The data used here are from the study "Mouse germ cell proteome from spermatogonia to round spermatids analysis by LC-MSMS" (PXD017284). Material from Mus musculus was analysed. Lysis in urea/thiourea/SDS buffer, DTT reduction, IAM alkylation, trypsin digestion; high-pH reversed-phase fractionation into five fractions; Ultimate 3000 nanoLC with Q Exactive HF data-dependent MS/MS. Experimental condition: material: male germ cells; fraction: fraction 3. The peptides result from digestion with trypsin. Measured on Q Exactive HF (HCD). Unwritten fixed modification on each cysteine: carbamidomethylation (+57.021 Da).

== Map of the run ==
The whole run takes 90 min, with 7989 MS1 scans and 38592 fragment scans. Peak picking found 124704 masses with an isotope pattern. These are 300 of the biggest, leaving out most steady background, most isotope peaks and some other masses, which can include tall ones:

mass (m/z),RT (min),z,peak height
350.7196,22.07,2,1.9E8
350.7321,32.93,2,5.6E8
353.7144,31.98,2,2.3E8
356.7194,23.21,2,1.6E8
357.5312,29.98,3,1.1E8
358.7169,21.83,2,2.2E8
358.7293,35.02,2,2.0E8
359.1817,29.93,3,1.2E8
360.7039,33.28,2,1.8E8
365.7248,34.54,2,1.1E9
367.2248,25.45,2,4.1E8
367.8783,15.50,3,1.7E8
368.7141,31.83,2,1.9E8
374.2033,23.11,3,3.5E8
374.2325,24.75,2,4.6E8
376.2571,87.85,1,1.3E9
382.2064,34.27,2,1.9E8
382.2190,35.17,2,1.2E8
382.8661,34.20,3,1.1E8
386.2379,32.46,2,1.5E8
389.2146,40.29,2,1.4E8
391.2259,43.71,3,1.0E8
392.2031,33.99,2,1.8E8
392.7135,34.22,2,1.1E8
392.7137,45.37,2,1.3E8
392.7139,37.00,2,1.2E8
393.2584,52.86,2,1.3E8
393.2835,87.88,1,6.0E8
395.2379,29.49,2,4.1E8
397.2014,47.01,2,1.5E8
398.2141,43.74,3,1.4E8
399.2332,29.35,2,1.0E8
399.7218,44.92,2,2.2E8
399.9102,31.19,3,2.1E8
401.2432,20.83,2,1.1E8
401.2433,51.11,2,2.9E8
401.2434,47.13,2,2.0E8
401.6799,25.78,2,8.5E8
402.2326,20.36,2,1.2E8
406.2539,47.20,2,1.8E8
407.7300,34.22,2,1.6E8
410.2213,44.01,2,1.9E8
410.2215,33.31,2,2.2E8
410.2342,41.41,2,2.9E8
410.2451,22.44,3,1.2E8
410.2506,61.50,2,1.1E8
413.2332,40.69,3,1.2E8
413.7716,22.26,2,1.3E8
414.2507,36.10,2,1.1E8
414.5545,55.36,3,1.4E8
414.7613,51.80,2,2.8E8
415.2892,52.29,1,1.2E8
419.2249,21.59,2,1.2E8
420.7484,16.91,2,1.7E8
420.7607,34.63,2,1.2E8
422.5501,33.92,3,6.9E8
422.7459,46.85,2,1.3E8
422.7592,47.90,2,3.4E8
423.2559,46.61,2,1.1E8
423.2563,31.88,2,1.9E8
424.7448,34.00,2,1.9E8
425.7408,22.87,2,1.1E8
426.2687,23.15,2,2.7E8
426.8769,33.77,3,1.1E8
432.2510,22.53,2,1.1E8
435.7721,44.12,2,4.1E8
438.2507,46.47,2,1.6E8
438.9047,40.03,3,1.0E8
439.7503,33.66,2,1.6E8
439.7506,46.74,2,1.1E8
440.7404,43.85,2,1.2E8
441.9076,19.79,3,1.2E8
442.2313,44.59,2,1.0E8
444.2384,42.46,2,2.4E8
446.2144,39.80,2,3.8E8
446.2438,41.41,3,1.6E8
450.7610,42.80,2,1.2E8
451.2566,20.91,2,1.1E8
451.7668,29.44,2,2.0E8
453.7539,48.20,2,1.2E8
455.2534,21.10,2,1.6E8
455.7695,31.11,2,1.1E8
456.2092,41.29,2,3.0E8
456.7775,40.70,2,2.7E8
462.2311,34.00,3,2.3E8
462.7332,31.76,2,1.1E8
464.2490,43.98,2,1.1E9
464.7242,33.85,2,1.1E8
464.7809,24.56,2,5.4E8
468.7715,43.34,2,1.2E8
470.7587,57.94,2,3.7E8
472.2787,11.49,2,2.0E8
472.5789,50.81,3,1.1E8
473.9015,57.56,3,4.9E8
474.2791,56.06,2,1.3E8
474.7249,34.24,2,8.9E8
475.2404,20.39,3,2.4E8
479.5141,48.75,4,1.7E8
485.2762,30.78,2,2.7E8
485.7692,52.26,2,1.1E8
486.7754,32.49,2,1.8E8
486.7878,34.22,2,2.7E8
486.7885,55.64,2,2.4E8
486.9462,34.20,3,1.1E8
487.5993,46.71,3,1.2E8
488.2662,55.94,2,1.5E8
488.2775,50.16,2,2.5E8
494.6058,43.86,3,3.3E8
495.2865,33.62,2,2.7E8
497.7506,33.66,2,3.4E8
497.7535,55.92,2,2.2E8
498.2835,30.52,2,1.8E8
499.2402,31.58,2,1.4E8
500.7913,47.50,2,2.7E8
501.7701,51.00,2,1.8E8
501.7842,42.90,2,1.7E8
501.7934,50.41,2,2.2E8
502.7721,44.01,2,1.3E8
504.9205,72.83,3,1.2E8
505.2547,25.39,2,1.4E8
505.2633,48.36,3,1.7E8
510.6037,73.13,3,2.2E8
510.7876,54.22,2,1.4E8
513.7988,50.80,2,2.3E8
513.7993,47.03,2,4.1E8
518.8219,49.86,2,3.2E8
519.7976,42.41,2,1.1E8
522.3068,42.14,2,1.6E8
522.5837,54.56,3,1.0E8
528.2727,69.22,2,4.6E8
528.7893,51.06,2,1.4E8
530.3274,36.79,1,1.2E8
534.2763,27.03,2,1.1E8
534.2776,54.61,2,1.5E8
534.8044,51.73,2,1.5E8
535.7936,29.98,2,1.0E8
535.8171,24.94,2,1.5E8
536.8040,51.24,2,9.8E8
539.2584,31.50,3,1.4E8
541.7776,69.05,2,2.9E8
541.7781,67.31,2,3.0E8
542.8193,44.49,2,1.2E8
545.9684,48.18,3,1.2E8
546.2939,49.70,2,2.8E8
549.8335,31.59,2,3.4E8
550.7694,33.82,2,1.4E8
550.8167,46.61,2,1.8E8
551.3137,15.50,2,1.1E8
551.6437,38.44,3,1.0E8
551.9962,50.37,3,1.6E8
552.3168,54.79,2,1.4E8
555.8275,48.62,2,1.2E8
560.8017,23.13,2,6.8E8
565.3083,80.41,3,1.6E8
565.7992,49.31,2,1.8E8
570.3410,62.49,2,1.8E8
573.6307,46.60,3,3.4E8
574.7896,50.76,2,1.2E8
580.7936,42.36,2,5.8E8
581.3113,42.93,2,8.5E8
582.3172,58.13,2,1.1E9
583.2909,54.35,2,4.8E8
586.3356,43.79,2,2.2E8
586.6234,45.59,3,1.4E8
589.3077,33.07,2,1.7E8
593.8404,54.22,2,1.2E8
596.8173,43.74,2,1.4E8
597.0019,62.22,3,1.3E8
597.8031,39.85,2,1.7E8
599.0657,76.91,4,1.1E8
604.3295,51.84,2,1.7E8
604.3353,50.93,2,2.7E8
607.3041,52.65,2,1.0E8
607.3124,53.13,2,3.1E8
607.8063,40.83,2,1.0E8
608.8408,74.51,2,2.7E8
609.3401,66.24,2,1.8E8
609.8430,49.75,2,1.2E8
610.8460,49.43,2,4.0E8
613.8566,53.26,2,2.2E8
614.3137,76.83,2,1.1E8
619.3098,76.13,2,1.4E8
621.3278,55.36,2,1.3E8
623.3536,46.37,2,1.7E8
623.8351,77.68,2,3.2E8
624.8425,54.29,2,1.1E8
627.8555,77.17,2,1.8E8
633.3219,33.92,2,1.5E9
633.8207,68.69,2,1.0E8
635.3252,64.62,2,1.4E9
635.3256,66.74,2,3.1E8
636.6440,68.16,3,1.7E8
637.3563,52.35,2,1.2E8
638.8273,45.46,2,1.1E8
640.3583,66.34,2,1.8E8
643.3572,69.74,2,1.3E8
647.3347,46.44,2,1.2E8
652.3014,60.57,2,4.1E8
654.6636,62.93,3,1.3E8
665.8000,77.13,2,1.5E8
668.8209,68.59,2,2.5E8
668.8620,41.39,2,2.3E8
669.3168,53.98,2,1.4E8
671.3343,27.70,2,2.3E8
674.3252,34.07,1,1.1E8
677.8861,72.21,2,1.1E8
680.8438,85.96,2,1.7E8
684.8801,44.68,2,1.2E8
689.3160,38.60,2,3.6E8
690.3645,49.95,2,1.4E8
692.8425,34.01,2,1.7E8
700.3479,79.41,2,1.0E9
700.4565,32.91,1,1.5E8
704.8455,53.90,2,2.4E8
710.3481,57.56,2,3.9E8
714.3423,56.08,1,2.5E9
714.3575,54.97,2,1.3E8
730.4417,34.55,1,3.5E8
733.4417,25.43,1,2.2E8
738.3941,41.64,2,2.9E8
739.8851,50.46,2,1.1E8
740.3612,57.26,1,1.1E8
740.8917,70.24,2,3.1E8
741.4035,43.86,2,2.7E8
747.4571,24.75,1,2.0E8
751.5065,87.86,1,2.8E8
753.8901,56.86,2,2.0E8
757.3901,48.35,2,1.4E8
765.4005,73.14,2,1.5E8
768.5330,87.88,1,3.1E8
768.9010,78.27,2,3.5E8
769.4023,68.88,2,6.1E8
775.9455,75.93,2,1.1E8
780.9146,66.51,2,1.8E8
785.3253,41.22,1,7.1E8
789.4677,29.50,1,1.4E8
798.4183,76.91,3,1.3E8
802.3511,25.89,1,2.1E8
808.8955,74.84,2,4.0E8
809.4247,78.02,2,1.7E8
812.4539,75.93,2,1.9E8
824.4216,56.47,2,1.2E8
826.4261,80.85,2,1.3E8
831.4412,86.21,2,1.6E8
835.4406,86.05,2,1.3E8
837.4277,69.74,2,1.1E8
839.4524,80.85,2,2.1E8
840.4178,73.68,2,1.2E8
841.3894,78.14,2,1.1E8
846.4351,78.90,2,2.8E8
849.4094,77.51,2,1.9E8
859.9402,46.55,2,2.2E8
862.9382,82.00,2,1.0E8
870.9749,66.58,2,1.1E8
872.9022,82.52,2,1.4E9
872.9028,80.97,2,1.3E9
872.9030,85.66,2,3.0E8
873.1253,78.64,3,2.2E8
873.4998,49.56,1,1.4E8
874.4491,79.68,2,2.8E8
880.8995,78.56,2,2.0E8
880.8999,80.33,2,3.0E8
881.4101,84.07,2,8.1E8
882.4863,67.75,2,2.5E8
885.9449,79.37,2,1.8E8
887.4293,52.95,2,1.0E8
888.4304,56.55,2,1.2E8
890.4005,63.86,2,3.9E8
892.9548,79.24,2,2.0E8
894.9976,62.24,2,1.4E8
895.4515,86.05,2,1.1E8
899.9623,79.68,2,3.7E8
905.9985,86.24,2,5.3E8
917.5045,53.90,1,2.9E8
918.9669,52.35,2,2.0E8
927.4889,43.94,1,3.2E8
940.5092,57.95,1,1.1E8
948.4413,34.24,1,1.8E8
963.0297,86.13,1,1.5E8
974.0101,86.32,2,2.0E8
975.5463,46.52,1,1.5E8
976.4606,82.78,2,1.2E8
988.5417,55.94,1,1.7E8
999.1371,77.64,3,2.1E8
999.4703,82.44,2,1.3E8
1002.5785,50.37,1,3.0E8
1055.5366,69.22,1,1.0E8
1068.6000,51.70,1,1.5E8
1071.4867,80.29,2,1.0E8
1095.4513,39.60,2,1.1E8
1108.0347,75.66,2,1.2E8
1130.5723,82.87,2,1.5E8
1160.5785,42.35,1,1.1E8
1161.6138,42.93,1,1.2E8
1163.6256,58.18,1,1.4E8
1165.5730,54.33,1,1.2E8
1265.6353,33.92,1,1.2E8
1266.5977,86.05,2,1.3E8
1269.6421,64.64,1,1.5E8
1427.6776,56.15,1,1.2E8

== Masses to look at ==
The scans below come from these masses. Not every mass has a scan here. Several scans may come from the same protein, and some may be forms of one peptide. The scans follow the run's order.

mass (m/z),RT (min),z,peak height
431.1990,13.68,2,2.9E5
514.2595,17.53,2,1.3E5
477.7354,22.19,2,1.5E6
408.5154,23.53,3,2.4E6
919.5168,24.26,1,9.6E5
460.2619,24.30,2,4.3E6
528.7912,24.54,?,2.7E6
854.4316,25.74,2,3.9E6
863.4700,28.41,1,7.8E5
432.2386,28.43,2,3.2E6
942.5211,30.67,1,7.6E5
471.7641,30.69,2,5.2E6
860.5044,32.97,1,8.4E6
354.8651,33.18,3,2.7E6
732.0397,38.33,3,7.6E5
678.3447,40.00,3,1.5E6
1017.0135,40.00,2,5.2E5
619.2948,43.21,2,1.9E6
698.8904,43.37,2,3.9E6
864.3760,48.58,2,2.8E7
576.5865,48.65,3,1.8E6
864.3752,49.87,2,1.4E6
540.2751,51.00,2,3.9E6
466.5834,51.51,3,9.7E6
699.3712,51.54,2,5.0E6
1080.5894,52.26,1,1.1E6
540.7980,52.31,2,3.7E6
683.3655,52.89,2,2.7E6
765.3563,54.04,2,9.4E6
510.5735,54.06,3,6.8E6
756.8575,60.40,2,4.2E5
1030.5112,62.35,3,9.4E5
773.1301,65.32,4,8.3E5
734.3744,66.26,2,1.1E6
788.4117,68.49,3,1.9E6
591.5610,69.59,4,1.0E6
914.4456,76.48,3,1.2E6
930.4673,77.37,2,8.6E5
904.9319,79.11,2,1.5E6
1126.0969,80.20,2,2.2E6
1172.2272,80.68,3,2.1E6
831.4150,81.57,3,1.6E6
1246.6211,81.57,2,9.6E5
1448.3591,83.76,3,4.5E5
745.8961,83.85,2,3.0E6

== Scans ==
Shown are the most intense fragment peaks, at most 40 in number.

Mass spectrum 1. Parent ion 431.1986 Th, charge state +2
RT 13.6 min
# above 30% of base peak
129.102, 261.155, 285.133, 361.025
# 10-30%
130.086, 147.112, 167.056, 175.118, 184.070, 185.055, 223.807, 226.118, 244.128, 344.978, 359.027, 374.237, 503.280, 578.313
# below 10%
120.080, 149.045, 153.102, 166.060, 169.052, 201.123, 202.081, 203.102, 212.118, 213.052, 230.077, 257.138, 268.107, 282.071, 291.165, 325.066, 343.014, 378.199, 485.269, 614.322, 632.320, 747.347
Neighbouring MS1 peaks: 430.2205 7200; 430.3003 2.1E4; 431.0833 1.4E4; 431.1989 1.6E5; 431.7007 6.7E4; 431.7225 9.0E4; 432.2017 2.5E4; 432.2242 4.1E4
Peak labels: 129.102 y1-H2O | 261.155 y2 | 147.112 y1 | 130.086 y1-NH3 | 374.237 y3 | 503.280 y4 | 244.128 y2-NH3 | 485.269 y4-H2O | 632.320 y5 | 213.052 b2-NH3 | 202.081 a2 | 230.077 b2 | 747.347 y6
Top hit: NDEELNK
Reliability: 0.99

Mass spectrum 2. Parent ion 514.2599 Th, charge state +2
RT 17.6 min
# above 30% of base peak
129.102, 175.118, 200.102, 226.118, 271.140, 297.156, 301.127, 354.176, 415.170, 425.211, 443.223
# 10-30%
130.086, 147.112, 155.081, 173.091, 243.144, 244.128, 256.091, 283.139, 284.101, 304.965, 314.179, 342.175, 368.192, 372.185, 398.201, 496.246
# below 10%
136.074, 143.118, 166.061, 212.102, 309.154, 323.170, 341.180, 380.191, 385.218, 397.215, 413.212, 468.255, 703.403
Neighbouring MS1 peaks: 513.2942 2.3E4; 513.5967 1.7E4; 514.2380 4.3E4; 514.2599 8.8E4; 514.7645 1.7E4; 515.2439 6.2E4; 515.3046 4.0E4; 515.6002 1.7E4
Peak labels: nothing assigned
Top hit: unidentified

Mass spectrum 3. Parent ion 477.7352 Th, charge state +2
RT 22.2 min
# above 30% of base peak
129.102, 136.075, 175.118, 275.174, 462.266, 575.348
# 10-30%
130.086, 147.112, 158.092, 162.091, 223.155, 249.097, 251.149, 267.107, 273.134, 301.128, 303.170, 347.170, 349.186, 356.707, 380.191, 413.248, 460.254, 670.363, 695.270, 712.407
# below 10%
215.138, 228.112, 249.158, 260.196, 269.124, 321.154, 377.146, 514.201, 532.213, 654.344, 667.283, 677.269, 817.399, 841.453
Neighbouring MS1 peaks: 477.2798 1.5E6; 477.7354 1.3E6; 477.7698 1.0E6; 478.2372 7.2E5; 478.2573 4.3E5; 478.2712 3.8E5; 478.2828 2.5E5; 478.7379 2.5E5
Peak labels: 129.102 y1-H2O | 136.075 Imm-Y | 130.086 y1-NH3 | 273.134 a2 | 147.112 y1 | 301.128 b2 | 695.270 b6 | 514.201 b5-H2O | 260.196 y2 | 667.283 a6 | 817.399 y7 | 532.213 b5 | 677.269 b6-H2O | 654.344 y6
Top hit: HYGSSYLK
Reliability: 0.99

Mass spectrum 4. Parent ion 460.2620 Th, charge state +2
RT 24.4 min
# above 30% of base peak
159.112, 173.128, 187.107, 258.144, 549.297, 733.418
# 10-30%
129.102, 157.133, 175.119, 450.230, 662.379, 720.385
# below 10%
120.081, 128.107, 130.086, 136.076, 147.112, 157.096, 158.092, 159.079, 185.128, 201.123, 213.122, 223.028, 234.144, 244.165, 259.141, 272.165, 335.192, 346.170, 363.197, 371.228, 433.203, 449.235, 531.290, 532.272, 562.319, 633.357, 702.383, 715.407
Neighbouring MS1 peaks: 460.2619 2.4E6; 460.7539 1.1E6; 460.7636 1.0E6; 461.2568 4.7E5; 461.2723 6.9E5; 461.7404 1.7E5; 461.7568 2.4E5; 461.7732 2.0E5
Peak labels: 159.112 a2 | 733.418 y7 | 187.107 b2 | 549.297 y5 | 258.144 b3 | 450.230 y4 | 662.379 y6 | 157.133 int AI-CO | 175.119 y1 | 185.128 int AI | 259.141 y2-NH3 | 158.092 y1-NH3 | 363.197 y3 | 715.407 y7-H2O | 433.203 y4-NH3 | 346.170 y3-NH3 | 532.272 y5-NH3 | 371.228 b4 | 531.290 y5-H2O
Top hit: SVAIVSSTR
Reliability: 0.99

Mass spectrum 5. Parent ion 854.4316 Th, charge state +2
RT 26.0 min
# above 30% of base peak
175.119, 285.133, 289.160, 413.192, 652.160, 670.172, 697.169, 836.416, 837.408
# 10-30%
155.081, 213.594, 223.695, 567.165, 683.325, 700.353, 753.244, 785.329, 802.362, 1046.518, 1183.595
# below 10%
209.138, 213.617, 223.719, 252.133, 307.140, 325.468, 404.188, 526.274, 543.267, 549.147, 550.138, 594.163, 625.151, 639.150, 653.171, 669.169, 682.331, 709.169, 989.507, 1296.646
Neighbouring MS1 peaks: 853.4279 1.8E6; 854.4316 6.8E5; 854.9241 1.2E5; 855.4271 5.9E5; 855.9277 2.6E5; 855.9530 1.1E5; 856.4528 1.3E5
Peak labels: nothing assigned
Top hit: unassigned

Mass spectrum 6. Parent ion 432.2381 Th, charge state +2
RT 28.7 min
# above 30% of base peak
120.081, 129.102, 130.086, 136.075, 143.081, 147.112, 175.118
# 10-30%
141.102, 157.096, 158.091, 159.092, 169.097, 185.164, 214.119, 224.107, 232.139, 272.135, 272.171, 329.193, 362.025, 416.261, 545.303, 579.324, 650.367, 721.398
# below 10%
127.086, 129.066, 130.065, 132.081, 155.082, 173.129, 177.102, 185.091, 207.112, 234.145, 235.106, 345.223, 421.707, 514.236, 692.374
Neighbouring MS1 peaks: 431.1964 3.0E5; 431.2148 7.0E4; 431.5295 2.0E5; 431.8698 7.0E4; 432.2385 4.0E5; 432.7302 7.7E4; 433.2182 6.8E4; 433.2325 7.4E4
Peak labels: 175.118 y1 | 136.075 Imm-Y | 143.081 b2 | 579.324 y5 | 214.119 b3 | 650.367 y6 | 158.091 y1-NH3 | 416.261 y4 | 721.398 y7 | 232.139 y2 | 345.223 y3
Top hit: AAAAYALGR
Reliability: 0.99

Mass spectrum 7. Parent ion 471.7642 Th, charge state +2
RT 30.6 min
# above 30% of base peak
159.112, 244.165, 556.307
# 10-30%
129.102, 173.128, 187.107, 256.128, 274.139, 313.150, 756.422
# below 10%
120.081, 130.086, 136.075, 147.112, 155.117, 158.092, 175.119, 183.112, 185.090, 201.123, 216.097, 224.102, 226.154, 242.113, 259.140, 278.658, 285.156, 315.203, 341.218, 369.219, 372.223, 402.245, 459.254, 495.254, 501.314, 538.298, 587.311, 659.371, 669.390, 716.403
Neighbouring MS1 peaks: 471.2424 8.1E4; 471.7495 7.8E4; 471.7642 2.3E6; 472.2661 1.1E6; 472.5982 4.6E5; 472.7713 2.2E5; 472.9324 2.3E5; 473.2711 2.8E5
Peak labels: 159.112 a2 | 556.307 y6 | 244.165 y2 | 187.107 b2 | 756.422 y8 | 256.128 b3-H2O | 313.150 int PSGA | 129.102 y1-H2O | 274.139 b3 | 173.128 int SI-CO | 226.154 y2-H2O | 147.112 y1 | 242.113 int PSG | 459.254 y5 | 278.658 y6(2+) | 372.223 y4 | 130.086 y1-NH3 | 669.390 y7 | 201.123 int SI | 224.102 int PSG-H2O | 315.203 y3 | 538.298 y6-H2O | 185.090 int PS | 183.112 int SI-H2O | 216.097 int SGA
Top hit: SVSIPSGAPK
Reliability: 0.99

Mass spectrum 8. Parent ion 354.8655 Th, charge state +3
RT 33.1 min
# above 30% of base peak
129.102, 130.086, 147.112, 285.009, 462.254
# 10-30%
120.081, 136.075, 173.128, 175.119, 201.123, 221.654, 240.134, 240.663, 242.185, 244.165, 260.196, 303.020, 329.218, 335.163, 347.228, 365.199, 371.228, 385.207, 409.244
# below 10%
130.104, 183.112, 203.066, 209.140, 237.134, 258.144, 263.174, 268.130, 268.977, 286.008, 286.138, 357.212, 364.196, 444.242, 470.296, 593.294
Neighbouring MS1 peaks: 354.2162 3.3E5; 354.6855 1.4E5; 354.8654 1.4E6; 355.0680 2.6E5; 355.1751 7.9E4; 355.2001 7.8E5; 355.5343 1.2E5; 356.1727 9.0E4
Peak labels: 129.102 y1-H2O | 147.112 y1 | 130.086 y1-NH3 | 462.254 y4 | 347.228 y3 | 260.196 y2 | 242.185 b2 | 371.228 b3 | 329.218 y3-H2O | 357.212 int KEV | 444.242 y4-H2O | 593.294 y5 | 470.296 b4 | 130.104 y1-H2O+i
Top hit: LKEVMDSLK
Reliability: 0.99

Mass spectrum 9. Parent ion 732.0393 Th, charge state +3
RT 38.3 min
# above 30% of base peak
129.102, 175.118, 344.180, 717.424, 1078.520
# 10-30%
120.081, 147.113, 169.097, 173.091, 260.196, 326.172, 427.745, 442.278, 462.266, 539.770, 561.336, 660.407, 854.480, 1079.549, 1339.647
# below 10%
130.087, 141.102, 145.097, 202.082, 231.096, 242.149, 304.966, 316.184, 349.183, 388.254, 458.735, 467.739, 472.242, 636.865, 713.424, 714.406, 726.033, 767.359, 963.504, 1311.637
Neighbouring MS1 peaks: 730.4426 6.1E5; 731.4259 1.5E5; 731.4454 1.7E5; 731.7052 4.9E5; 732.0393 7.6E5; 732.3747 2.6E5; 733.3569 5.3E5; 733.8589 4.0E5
Peak labels: 717.424 y7 | 175.118 y1 | 1078.520 b10 | 1339.647 b12 | 462.266 y4 | 561.336 y5 | 854.480 y8 | 120.081 Imm-F | 427.745 y8(2+) | 660.407 y6 | 442.278 b4 | 173.091 b2 | 539.770 b10(2+) | 963.504 b9 | 1311.637 a12 | 726.033 prec-NH3(3+) | 145.097 a2 | 767.359 b14(2+) | 349.183 y3
Top hit: TALRPHATDDFNHGVVLSSR as its M+1 isotope
Reliability: 0.99

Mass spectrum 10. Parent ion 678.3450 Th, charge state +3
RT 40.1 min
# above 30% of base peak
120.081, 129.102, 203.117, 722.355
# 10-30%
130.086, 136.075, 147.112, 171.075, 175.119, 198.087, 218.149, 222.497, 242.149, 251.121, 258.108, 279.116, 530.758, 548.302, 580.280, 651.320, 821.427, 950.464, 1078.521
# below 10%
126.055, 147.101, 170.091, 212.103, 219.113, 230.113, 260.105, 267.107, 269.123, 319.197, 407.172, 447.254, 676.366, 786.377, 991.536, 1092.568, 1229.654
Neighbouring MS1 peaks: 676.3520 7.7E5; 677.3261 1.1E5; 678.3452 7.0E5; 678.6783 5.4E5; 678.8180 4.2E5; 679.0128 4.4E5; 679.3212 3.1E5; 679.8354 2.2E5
Peak labels: 120.081 Imm-F | 129.102 y1-H2O | 147.112 y1 | 130.086 y1-NH3 | 548.302 y5 | 198.087 b2-H2O | 218.149 y2 | 786.377 b7-H2O | 319.197 y3 | 1229.654 y11 | 676.366 y6 | 447.254 y4 | 269.123 b3-H2O | 991.536 y9
Top hit: QSAFLQEHTTTLQTQTAK
Reliability: 0.99
Probably mixed in: FMQEVAAQNYR (2+, m/z 678.82): 175.119 y1 | 279.116 b2 | 407.172 b3 | 580.280 y4 | 651.320 y5 | 722.355 y6 | 821.427 y7 | 950.464 y8 | 1078.521 y9

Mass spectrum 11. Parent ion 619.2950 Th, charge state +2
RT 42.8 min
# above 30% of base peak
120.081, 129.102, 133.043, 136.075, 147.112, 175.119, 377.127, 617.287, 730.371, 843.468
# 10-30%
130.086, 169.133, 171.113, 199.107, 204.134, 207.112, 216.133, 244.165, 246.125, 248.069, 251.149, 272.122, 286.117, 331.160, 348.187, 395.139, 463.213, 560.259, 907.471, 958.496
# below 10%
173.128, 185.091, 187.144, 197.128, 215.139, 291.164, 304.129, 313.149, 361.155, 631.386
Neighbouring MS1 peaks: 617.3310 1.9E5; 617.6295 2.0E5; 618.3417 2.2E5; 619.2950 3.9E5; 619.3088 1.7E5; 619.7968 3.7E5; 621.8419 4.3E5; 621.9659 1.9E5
Peak labels: 129.102 y1-H2O | 120.081 Imm-F | 843.468 y9 | 617.287 y7 | 147.112 y1 | 133.043 Imm-C(cam) | 730.371 y8 | 377.127 b3-H2O | 130.086 y1-NH3 | 348.187 y4 | 331.160 y4-NH3 | 463.213 y5 | 560.259 y6 | 395.139 b3 | 171.113 int IG | 204.134 y2 | 272.122 y6-NH3(2+) | 207.112 a2 | 248.069 int SC | 361.155 int SCI | 291.164 y3
Top hit: FSCIIGPN[Deamidated]GSGK
Reliability: 0.99

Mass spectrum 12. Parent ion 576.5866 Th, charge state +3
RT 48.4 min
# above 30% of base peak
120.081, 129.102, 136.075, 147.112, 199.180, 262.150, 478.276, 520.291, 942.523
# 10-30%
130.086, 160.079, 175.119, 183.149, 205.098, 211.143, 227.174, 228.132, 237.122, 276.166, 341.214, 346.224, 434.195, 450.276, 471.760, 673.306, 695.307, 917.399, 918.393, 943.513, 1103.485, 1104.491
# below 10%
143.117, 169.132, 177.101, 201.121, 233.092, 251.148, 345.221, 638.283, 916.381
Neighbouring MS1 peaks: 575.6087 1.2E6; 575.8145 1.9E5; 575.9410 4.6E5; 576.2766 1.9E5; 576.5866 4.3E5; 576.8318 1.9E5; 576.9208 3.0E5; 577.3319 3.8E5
Peak labels: 120.081 Imm-F | 262.150 y2 | 175.119 y1 | 205.098 b2 | 695.307 y7 | 434.195 y4 | 177.101 a2 | 638.283 y6
Top hit: FGGNPGGFGNQGGFGN[Deamidated]SR
Reliability: 0.90

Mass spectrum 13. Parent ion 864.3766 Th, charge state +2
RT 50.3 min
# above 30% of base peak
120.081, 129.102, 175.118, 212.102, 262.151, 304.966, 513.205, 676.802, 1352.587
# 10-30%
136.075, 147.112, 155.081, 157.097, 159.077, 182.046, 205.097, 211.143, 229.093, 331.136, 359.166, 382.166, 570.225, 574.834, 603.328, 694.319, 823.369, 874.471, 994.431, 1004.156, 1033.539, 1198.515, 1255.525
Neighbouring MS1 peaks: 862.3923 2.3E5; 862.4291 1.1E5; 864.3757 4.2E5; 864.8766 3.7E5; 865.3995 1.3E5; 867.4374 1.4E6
The same neutral mass as scan 12, in a different charge state, but 2 min later. The peaks in common include that scan's b2, y1 and y2.
Peak labels: 120.081 Imm-F | 1352.587 y14 | 262.151 y2 | 513.205 b6-NH3 | 175.118 y1 | 212.102 int NP | 676.802 y14(2+) | 994.431 y10 | 1198.515 y12 | 823.369 y8 | 205.097 b2 | 1255.525 y13 | 229.093 int GGN | 570.225 b7-NH3 | 155.081 int PG | 359.166 y3-H2O
Top hit: FGGNPGGFGNQGGFGN[Deamidated]SR
Reliability: 0.75
Not ruled out: FGGNPGGFGNQ[Deamidated]GGFGNSR (prob. 0.10); FGGNPGGFGN[Deamidated]QGGFGNSR (prob. 0.05)
Localization is not certain.

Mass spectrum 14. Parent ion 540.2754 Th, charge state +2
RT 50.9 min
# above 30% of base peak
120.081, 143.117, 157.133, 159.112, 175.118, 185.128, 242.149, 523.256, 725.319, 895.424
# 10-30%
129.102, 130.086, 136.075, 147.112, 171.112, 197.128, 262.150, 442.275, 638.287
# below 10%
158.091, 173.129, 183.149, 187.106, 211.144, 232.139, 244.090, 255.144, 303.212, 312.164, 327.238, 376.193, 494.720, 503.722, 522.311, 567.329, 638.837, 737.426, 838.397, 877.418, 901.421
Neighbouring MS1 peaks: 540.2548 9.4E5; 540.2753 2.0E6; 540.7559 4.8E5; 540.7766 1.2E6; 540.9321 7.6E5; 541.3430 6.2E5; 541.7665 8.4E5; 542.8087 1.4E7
Peak labels: 157.133 a2 | 895.424 y8 | 725.319 y6 | 523.256 y4 | 242.149 b3 | 185.128 b2 | 120.081 Imm-F | 175.118 y1 | 143.117 int LG-CO | 638.287 y5 | 262.150 y2 | 171.112 int LG | 158.091 y1-NH3 | 838.397 y7 | 376.193 y3 | 877.418 y8-H2O
Top hit: ALGLSN[Deamidated]FNSR
Reliability: 0.99

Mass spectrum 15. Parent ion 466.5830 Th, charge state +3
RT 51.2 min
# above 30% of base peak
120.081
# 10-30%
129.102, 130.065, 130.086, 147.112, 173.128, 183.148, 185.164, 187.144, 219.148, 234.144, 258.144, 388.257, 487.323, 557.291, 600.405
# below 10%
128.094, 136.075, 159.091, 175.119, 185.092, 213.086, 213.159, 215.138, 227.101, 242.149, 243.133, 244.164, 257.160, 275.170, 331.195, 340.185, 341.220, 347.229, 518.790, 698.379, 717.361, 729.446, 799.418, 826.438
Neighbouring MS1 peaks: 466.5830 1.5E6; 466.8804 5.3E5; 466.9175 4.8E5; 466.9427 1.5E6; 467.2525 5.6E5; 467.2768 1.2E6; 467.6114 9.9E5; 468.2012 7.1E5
Peak labels: 120.081 Imm-F | 219.148 a2 | 129.102 y1-H2O | 147.112 y1 | 130.086 y1-NH3 | 234.144 y2 | 185.164 int VL-CO | 213.159 int VL | 242.149 int IQ | 185.092 int DP-CO | 826.438 y7 | 213.086 int DP | 215.138 y4-NH3(2+) | 518.790 y9(2+) | 347.229 y3 | 698.379 y6
Top hit: FVDPIQDHVLSK
Reliability: 0.99
Probably mixed in: KTTPELEIVLQK (3+, m/z 466.94): 275.170 y2 | 331.195 b3 | 388.257 y3 | 487.323 y4 | 557.291 b5 | 600.405 y5 | 729.446 y6 | 799.418 b7

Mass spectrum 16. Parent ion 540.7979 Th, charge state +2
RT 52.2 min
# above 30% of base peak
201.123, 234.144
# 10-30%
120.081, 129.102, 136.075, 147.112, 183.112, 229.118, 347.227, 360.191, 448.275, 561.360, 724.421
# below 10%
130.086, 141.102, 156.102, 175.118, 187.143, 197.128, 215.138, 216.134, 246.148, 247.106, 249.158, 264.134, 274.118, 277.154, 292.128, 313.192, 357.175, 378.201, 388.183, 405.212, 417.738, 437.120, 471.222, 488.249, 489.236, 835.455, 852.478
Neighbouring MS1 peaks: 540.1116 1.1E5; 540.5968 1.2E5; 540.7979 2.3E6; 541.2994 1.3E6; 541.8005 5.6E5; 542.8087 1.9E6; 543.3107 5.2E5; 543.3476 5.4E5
Peak labels: 201.123 a2 | 234.144 y2 | 448.275 y4 | 129.102 y1-H2O | 724.421 y6 | 229.118 b2 | 136.075 Imm-Y | 147.112 y1 | 360.191 int YIT-H2O | 561.360 y5 | 347.227 y3 | 130.086 y1-NH3 | 215.138 int IT | 378.201 int YIT | 417.738 y7-H2O(2+) | 187.143 int IT-CO | 357.175 b3 | 249.158 int YI-CO | 852.478 y7 | 277.154 int YI | 216.134 y2-H2O | 835.455 y7-NH3 | 264.134 int QY-CO | 292.128 int QY | 197.128 int IT-H2O | 405.212 int LQY
Top hit: DLQYITISK
Reliability: 0.99

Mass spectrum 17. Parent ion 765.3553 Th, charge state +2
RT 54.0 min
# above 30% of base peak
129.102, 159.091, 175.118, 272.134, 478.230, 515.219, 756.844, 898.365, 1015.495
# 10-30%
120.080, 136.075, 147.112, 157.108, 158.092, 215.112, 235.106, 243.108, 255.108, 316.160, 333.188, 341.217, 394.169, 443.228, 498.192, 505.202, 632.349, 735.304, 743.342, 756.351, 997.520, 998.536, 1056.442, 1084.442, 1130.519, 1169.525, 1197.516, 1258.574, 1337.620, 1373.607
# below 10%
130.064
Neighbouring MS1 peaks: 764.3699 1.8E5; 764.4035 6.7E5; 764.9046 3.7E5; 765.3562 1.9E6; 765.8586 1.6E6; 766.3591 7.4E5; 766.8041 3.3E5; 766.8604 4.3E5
Peak labels: 515.219 b4 | 1015.495 y8 | 756.844 prec-NH3(2+) | 175.118 y1 | 159.091 Imm-W | 898.365 b7 | 272.134 b2 | 136.075 Imm-Y | 1084.442 b8 | 316.160 y3-NH3 | 158.092 y1-NH3 | 498.192 b4-NH3 | 1373.607 y11 | 735.304 b6 | 255.108 b2-NH3 | 333.188 y3 | 1258.574 y10 | 756.351 prec-H2O(2+) | 215.112 y2-NH3 | 157.108 y1-H2O | 632.349 y5 | 1130.519 y9 | 1056.442 a8
Top hit: RDQDGYYWITGR
Reliability: 0.99

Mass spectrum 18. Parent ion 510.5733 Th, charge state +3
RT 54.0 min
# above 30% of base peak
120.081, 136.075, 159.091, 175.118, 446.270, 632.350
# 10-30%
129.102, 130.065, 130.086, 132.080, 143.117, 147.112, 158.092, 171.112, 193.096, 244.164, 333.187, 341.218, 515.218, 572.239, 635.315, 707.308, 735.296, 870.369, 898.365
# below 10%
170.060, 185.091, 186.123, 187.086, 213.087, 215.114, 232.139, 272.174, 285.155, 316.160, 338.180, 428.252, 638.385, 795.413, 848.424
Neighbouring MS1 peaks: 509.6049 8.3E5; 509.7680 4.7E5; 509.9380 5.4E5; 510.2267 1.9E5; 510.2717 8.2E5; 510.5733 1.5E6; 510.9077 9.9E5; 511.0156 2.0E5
Same neutral mass as scan 17, in a different charge state and at about the same time. The peaks in common include scan 17's b4, b6, b7, y1, y3 and y5.
Peak labels: 136.075 Imm-Y | 159.091 Imm-W | 446.270 y4 | 632.350 y5 | 175.118 y1 | 333.187 y3 | 735.296 b6 | 572.239 b5 | 707.308 a6 | 870.369 a7 | 515.218 b4 | 898.365 b7 | 158.092 y1-NH3 | 795.413 y6 | 316.160 y3-NH3 | 232.139 y2 | 215.114 y2-NH3
Top hit: RDQDGYYWITGR
Reliability: 0.99

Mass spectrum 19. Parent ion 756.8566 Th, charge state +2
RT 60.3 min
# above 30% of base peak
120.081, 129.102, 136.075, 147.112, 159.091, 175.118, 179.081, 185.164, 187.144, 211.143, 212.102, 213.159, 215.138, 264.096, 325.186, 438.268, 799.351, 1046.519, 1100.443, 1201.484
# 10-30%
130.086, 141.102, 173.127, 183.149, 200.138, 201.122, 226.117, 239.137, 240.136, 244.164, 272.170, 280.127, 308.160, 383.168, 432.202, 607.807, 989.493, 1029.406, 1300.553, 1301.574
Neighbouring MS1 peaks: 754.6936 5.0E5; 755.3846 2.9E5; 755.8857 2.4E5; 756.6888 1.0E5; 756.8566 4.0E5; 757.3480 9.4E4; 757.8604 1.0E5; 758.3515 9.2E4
Peak labels: 213.159 b2 | 185.164 a2 | 120.081 Imm-F | 136.075 Imm-Y | 175.118 y1 | 1201.484 y10 | 799.351 y6 | 1100.443 y9 | 201.122 int VT | 272.170 y2 | 1029.406 y8 | 173.127 int VT-CO | 1300.553 y11 | 432.202 y3
Top hit: LVVTADDFGYCPR
Reliability: 0.99

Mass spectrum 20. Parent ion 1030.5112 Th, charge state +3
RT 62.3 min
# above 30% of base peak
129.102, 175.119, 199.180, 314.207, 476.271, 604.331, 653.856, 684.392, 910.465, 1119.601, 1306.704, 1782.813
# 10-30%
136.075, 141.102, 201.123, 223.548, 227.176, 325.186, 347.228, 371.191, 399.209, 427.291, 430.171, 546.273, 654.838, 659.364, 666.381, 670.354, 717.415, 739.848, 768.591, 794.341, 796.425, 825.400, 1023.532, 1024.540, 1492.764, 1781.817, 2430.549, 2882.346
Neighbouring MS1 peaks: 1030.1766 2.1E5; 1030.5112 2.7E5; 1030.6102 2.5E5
Peak labels: 1306.704 y11 | 653.856 y11(2+) | 175.119 y1 | 910.465 y7 | 1782.813 b17+i | 1781.817 b17 | 399.209 y3 | 659.364 y5 | 796.425 y6 | 670.354 b6 | 1492.764 y13 | 739.848 b14-H2O(2+) | 825.400 b16-NH3(2+) | 546.273 y4
Top hit: KIAQNDHDLGDTSTVADPSVINHLFSHR as its M+2 isotope
Reliability: 0.90

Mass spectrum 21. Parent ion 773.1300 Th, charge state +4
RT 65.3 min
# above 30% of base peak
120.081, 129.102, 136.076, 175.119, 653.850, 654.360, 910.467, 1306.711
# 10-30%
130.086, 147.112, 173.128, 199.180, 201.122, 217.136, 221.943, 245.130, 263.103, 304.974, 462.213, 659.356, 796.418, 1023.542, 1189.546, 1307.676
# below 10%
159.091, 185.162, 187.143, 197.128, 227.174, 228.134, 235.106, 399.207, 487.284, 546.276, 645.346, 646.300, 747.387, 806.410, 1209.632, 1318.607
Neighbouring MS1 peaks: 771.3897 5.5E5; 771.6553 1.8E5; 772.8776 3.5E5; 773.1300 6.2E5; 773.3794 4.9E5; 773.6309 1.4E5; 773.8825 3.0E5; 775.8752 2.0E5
Peak labels: 653.850 y11(2+) | 175.119 y1 | 120.081 Imm-F | 1306.711 y11 | 910.467 y7 | 462.213 b8(2+) | 1023.542 y8 | 659.356 y5 | 796.418 y6 | 645.346 y11-NH3(2+) | 546.276 y4 | 399.207 y3 | 646.300 b12-H2O(2+) | 1209.632 y10
Top hit: KIAQN[Deamidated]DHDLGDTSTVADPSVINHLFSHR as its M+1 isotope
Reliability: 0.70
Not ruled out: KIAQ[Deamidated]NDHDLGDTSTVADPSVINHLFSHR as its M+1 isotope (prob. 0.20)

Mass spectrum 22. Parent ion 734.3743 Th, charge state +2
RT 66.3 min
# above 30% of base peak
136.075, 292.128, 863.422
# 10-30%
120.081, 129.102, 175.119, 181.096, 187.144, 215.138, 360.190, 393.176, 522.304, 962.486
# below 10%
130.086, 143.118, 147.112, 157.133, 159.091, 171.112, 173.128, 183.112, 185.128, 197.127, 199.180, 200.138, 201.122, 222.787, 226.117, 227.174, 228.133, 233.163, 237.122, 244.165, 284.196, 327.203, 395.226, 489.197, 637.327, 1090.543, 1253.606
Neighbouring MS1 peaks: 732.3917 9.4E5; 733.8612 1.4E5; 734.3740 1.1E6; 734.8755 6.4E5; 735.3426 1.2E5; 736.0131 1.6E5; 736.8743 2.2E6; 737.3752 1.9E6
Peak labels: 863.422 y7 | 136.075 Imm-Y | 292.128 int YQ | 962.486 y8 | 120.081 Imm-F | 175.119 y1 | 215.138 b2 | 522.304 y4 | 187.144 a2 | 393.176 int TYQ | 360.190 b3-H2O | 1253.606 y10 | 197.127 b2-H2O | 1090.543 y9 | 228.133 int QV | 201.122 int IS | 637.327 y5 | 183.112 int IS-H2O | 489.197 int PEDF | 200.138 int QV-CO | 173.128 int IS-CO
Top hit: ITYQVPEDFISR
Reliability: 0.99

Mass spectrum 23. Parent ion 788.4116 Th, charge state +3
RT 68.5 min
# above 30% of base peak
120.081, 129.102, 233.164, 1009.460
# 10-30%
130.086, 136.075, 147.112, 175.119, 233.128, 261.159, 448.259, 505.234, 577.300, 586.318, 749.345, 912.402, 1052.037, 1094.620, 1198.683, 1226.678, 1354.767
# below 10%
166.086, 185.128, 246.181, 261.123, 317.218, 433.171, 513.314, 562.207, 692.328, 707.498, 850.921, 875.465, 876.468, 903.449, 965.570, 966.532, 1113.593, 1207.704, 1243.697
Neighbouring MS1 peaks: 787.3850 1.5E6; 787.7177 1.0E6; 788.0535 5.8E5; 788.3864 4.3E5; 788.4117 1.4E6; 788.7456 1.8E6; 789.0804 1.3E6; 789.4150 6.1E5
Peak labels: 120.081 Imm-F | 233.164 a2 | 129.102 y1-H2O | 1009.460 y9 | 1354.767 b11 | 261.159 b2 | 147.112 y1 | 749.345 y7 | 577.300 y5 | 136.075 Imm-Y | 233.128 int PY-CO | 130.086 y1-NH3 | 912.402 y8 | 1226.678 b10 | 1052.037 y18(2+) | 505.234 y9(2+) | 1198.683 a10 | 448.259 y4 | 246.181 y2 | 903.449 b7 | 433.171 int PYGN[Deamidated] | 261.123 int PY | 692.328 y6 | 1113.593 b9 | 875.465 a7 | 317.218 y3
Top hit: FLEEEVRPLLKPYGN[Deamidated]EMAVK
Reliability: 0.99

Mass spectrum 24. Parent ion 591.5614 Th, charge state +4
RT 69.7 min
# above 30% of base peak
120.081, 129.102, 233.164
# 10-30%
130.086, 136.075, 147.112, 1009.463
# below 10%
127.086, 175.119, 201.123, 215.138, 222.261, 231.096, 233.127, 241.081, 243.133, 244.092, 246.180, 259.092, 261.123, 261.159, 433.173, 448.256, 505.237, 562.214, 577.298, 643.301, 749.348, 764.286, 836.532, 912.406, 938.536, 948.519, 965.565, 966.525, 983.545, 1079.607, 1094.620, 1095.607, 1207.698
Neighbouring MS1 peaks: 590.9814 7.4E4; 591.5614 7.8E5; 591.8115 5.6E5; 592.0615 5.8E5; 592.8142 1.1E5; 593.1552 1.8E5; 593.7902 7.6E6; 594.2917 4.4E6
The same neutral mass as scan 23, at another charge. The peaks in common include that scan's y1, y2, y4, y5, y7, y8, y9 and y9(2+).
Peak labels: 120.081 Imm-F | 129.102 y1-H2O | 233.164 a2 | 1009.463 y9 | 147.112 y1 | 136.075 Imm-Y | 130.086 y1-NH3 | 912.406 y8 | 505.237 y9(2+) | 233.127 int PY-CO | 749.348 y7 | 261.159 b2 | 215.138 int LE-CO | 433.173 int PYGN[Deamidated] | 246.180 y2 | 243.133 int LE | 577.298 y5 | 448.256 y4 | 241.081 int EE-H2O | 562.214 int PYGN[Deamidated]E | 259.092 int EE | 261.123 int PY | 231.096 int EE-CO
Top hit: FLEEEVRPLLKPYGN[Deamidated]EMAVK
Reliability: 0.90

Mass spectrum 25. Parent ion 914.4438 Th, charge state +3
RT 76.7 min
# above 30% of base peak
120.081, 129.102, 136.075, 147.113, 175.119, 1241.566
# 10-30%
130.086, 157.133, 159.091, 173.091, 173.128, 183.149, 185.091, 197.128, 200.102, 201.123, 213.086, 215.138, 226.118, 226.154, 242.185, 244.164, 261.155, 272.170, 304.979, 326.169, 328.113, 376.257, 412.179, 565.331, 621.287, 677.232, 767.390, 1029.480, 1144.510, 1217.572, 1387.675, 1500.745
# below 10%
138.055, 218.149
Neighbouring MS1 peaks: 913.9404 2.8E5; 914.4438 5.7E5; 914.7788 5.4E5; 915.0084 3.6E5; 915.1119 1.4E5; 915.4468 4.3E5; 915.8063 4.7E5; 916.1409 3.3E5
Peak labels: 1241.566 y11 | 129.102 y1-H2O | 136.075 Imm-Y | 120.081 Imm-F | 147.113 y1 | 621.287 y11(2+) | 326.169 int IPD | 1144.510 y10 | 1387.675 b13 | 213.086 int PD | 1029.480 y9 | 130.086 y1-NH3 | 565.331 y5 | 328.113 int PDD | 201.123 y2-NH3 | 185.091 int PD-CO | 1217.572 b11 | 242.185 b2 | 767.390 y7 | 412.179 int PDAQ | 200.102 int AQ | 173.091 int TA | 218.149 y2
Top hit: LKYPDAQTANDVAIPDDFSDFSLAK
Reliability: 0.90

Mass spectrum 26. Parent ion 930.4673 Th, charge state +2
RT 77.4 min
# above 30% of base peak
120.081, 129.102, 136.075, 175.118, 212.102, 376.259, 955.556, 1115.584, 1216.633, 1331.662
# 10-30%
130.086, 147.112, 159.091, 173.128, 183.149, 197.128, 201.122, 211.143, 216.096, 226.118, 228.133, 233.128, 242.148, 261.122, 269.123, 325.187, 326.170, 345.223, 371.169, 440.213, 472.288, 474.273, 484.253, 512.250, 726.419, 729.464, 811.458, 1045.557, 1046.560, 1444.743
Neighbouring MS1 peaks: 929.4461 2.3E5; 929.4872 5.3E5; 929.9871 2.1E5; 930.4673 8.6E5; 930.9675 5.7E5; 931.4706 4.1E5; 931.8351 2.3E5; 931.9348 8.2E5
Peak labels: 955.556 y9 | 1331.662 y12 | 1216.633 y11 | 212.102 int PN | 120.081 Imm-F | 175.118 y1 | 1115.584 y10 | 1444.743 y13 | 729.464 y7 | 440.213 int PNLD | 325.187 int PNL | 269.123 int GPN | 345.223 y3 | 228.133 int NL | 512.250 b5-NH3
Top hit: FGPNLDTCPEGTILGLR
Reliability: 0.99

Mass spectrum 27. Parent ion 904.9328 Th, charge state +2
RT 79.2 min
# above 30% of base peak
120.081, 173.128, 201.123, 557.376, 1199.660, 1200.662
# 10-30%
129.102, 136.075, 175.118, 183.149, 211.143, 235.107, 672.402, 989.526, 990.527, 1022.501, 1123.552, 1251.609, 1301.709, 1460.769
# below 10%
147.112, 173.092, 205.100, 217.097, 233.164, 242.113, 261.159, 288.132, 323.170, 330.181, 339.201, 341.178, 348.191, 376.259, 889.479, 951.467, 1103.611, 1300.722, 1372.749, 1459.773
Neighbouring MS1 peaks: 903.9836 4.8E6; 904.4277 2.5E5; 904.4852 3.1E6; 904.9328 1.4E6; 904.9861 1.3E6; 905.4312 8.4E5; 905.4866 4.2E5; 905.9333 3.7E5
Peak labels: 120.081 Imm-F | 175.118 y1 | 1123.552 y9 | 1251.609 y10 | 1022.501 y8 | 951.467 y7 | 339.201 int PLQ | 205.100 a2
Top hit: TMDPLQTASVQWFER
Reliability: 0.85

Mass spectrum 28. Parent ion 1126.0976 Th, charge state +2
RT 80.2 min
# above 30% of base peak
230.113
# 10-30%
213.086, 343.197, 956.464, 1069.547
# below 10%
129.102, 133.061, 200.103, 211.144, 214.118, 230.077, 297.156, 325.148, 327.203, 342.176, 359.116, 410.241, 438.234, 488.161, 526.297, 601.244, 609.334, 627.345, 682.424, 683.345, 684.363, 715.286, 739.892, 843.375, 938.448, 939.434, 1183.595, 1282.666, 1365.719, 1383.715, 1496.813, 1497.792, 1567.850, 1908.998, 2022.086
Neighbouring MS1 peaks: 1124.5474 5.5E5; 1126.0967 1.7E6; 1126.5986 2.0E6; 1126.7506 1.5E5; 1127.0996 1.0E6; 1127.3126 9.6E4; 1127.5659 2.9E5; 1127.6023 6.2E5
Peak labels: 230.113 y2 | 343.197 y3 | 1069.547 b9 | 956.464 b8 | 213.086 y2-NH3 | 488.161 b4 | 1282.666 b12 | 133.061 y1 | 601.244 b5 | 214.118 int GGV | 683.345 b13-H2O(2+) | 359.116 b3 | 230.077 b2 | 211.144 int LP | 2022.086 b20 | 1908.998 b19 | 715.286 b6 | 939.434 b8-NH3 | 938.448 b8-H2O | 1383.715 b13 | 327.203 int LGGV | 1567.850 b15 | 843.375 b7 | 342.176 int QGGV | 684.363 y7 | 739.892 b14-H2O(2+) | 1183.595 b11 | 200.103 int AQ
Top hit: NDEELNKLLGGVTIAQGGVLPN
Reliability: 0.98

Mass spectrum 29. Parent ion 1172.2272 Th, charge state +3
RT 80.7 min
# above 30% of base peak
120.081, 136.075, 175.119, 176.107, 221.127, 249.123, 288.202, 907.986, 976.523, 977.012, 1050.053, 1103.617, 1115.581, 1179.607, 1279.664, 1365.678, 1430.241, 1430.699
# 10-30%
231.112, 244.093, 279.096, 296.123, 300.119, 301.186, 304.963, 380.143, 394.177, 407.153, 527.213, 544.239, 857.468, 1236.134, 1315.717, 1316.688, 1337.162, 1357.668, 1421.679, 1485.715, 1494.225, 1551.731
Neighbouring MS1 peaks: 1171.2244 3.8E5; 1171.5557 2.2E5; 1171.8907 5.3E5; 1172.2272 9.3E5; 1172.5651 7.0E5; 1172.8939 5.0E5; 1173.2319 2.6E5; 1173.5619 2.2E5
Peak labels: 136.075 Imm-Y | 288.202 y2 | 1365.678 y23(2+) | 1103.617 y9 | 1279.664 y21(2+) | 120.081 Imm-F | 221.127 a2 | 249.123 b2 | 175.119 y1 | 976.523 y16(2+) | 1050.053 y17(2+) | 1179.607 y19(2+) | 1115.581 y18(2+) | 907.986 y15(2+) | 231.112 b2-H2O | 527.213 b4 | 394.177 b3-H2O | 407.153 int YDQ | 244.093 int DQ | 1315.717 y11 | 1236.134 y20(2+) | 1337.162 y22(2+) | 279.096 int YD | 1485.715 y25-NH3(2+) | 857.468 y14(2+) | 1551.731 y26(2+) | 1494.225 y25(2+) | 1421.679 y24-NH3(2+) | 380.143 int TYD
Top hit: FTYDQEGDSLQMFHTLERPDQAFQIVELR as its M+1 isotope
Reliability: 0.99

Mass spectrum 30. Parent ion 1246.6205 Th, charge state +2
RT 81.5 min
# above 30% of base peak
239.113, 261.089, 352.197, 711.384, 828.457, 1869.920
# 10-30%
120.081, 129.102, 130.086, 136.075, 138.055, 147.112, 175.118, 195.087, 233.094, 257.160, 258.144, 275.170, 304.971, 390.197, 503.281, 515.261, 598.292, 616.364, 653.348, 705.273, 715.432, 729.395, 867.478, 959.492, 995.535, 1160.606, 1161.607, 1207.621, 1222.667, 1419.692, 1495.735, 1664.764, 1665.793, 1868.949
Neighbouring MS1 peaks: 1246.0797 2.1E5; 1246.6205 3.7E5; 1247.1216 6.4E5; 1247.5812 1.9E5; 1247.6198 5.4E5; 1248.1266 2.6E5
Peak labels: 352.197 b3 | 239.113 b2 | 828.457 b7 | 711.384 b6-H2O | 1419.692 y12 | 729.395 b6 | 390.197 y3 | 598.292 b5-H2O | 275.170 y2 | 616.364 y5 | 129.102 y1-H2O | 147.112 y1 | 705.273 int PDDTFE | 515.261 b4 | 258.144 y2-NH3 | 959.492 b8 | 715.432 y6 | 1664.764 y14 | 503.281 y4 | 257.160 y2-H2O | 120.081 Imm-F | 136.075 Imm-Y | 130.086 y1-NH3 | 1207.621 y10
Top hit: THLYTLVMNPDDTFEVLIDQK
Reliability: 0.99

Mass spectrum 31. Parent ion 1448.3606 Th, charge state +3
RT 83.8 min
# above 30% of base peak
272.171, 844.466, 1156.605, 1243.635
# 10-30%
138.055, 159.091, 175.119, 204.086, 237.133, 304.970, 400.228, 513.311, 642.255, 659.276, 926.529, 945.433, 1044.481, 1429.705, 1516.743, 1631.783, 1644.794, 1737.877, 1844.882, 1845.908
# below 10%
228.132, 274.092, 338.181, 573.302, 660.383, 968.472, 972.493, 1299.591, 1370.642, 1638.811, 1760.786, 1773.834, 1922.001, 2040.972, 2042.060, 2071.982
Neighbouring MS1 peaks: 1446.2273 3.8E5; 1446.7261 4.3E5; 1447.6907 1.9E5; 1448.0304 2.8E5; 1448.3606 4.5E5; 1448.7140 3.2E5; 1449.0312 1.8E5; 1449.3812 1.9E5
Peak labels: 844.466 y7 | 1156.605 y10 | 272.171 y2 | 1243.635 y11 | 1516.743 y13 | 400.228 y3 | 642.255 b6-NH3 | 1429.705 y12 | 175.119 y1 | 513.311 y4 | 159.091 Imm-W | 1844.882 y16 | 659.276 b6 | 1644.794 y14 | 1773.834 y15 | 660.383 y5 | 2071.982 y18 | 228.132 int LN | 573.302 int PSFLQ
Top hit: TGNWEAPVDSTTGGLEQDVAQLNIAEQSWSPSQPSFLQPR as its M+2 isotope
Reliability: 0.90

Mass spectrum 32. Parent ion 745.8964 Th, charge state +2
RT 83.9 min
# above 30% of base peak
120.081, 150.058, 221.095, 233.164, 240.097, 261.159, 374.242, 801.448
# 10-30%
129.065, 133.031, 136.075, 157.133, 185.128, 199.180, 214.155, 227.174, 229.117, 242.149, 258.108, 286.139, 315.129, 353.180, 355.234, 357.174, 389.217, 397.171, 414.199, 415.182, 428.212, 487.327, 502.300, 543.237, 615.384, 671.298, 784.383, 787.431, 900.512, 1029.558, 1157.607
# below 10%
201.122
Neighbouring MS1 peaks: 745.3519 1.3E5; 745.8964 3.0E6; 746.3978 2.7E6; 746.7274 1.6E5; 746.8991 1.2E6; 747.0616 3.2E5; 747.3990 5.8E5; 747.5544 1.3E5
Peak labels: 150.058 y1 | 261.159 b2 | 221.095 y2 | 374.242 b3 | 233.164 a2 | 120.081 Imm-F | 801.448 b7 | 240.097 int EQ-H2O | 900.512 b8 | 258.108 int EQ | 242.149 int LQ | 229.117 int EV | 357.174 int VEQ | 615.384 b5 | 185.128 int IA | 1029.558 b9 | 315.129 int QGE | 487.327 b4 | 428.212 int LQGE | 227.174 int LI | 157.133 int IA-CO | 355.234 int ILQ | 1157.607 b10 | 199.180 int LI-CO | 214.155 int LQ-CO | 286.139 int GEV | 414.199 int QGEV | 415.182 int GEVE | 201.122 int EV-CO
Top hit: FLILQGEVEQIAM
Reliability: 0.99

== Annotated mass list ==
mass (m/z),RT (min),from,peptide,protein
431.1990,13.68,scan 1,NDEELNK,H2ax (or a close relative)
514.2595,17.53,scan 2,unassigned,-
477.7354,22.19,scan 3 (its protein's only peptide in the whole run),HYGSSYLK,Airim (rests on one peptide)
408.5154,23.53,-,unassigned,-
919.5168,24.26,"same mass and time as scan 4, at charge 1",SVAIVSSTR,Neurl4
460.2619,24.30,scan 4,SVAIVSSTR,Neurl4
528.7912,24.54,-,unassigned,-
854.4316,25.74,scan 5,unassigned,-
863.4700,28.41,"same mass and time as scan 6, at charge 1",AAAAYALGR,Cand2
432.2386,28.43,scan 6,AAAAYALGR,Cand2
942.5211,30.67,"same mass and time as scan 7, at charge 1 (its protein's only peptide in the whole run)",SVSIPSGAPK,Gspt2 (rests on one peptide)
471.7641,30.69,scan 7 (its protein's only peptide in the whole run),SVSIPSGAPK,Gspt2 (rests on one peptide)
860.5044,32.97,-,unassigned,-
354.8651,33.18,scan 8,LKEVMDSLK,Smc4
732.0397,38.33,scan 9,TALRPHATDDFNHGVVLSSR as its M+1 isotope,Neurl4
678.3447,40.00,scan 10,QSAFLQEHTTTLQTQTAK,Ccdc88c
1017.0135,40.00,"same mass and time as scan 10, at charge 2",QSAFLQEHTTTLQTQTAK,Ccdc88c
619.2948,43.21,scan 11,FSCIIGPN[Deamidated]GSGK,Smc4
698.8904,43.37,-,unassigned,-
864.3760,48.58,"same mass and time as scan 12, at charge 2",FGGNPGGFGNQGGFGN[Deamidated]SR,Tardbp
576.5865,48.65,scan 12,FGGNPGGFGNQGGFGN[Deamidated]SR,Tardbp
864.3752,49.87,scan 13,FGGNPGGFGNQGGFGN[Deamidated]SR (site uncertain),Tardbp
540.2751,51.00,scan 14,ALGLSN[Deamidated]FNSR,Akr1a1
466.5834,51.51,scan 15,FVDPIQDHVLSK,Afdn
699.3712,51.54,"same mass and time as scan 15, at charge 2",FVDPIQDHVLSK,Afdn
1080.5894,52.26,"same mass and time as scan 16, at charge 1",DLQYITISK,Afdn
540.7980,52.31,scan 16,DLQYITISK,Afdn
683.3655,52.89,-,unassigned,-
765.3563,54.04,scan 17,RDQDGYYWITGR,Acss2
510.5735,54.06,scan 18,RDQDGYYWITGR,Acss2
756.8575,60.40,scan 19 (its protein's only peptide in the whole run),LVVTADDFGYCPR,Ydjc (rests on one peptide)
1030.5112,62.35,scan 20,KIAQNDHDLGDTSTVADPSVINHLFSHR as its M+2 isotope,Acss2
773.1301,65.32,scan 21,KIAQN[Deamidated]DHDLGDTSTVADPSVINHLFSHR as its M+1 isotope (uncertain),Acss2
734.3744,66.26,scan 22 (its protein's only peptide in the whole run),ITYQVPEDFISR,Nprl2 (rests on one peptide)
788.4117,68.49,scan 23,FLEEEVRPLLKPYGN[Deamidated]EMAVK,Adsl
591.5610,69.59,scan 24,FLEEEVRPLLKPYGN[Deamidated]EMAVK,Adsl
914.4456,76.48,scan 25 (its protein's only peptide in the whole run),LKYPDAQTANDVAIPDDFSDFSLAK,Tex9 (rests on one peptide)
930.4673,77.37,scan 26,FGPNLDTCPEGTILGLR,Neurl4
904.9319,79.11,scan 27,TMDPLQTASVQWFER,Adsl
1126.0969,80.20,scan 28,NDEELNKLLGGVTIAQGGVLPN,H2ax (or a close relative)
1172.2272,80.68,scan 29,FTYDQEGDSLQMFHTLERPDQAFQIVELR as its M+1 isotope,Sun1
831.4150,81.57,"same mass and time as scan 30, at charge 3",THLYTLVMNPDDTFEVLIDQK,Clgn
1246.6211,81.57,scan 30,THLYTLVMNPDDTFEVLIDQK,Clgn
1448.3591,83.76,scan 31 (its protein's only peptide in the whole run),TGNWEAPVDSTTGGLEQDVAQLNIAEQSWSPSQPSFLQPR as its M+2 isotope,Casc3 (rests on one peptide)
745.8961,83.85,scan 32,FLILQGEVEQIAM,Smc4

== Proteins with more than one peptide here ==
- Scans 1 and 28: 2 peptides of Histone H2AX (H2ax, P27661). These scans cover residues 90-111 of its 143 residues. Each could also come from a close relative.
- Scans 4, 9 and 26: 3 peptides of Neuralized-like protein 4 (Neurl4, Q5NCX5). These scans cover residues 541-560, 1081-1089 and 1234-1250 of its 1563 residues.
- Scans 8, 11 and 32: 3 peptides of Structural maintenance of chromosomes protein 4 (Smc4, Q8CG47). These scans cover residues 106-117, 223-235 and 458-466 of its 1286 residues.
- Scans 15 and 16: 2 peptides of Afadin (Afdn, Q9QZQ1). These scans cover residues 499-510 and 1492-1500 of its 1820 residues.
- Scans 17, 18, 20 and 21: 2 peptides of Acetyl-coenzyme A synthetase, cytoplasmic (Acss2, Q9QXG4). These scans cover residues 556-567 and 669-696 of its 701 residues.
- Scans 23, 24 and 27: 2 peptides of Adenylosuccinate lyase (Adsl, P54822). These scans cover residues 315-329 and 460-479 of its 484 residues.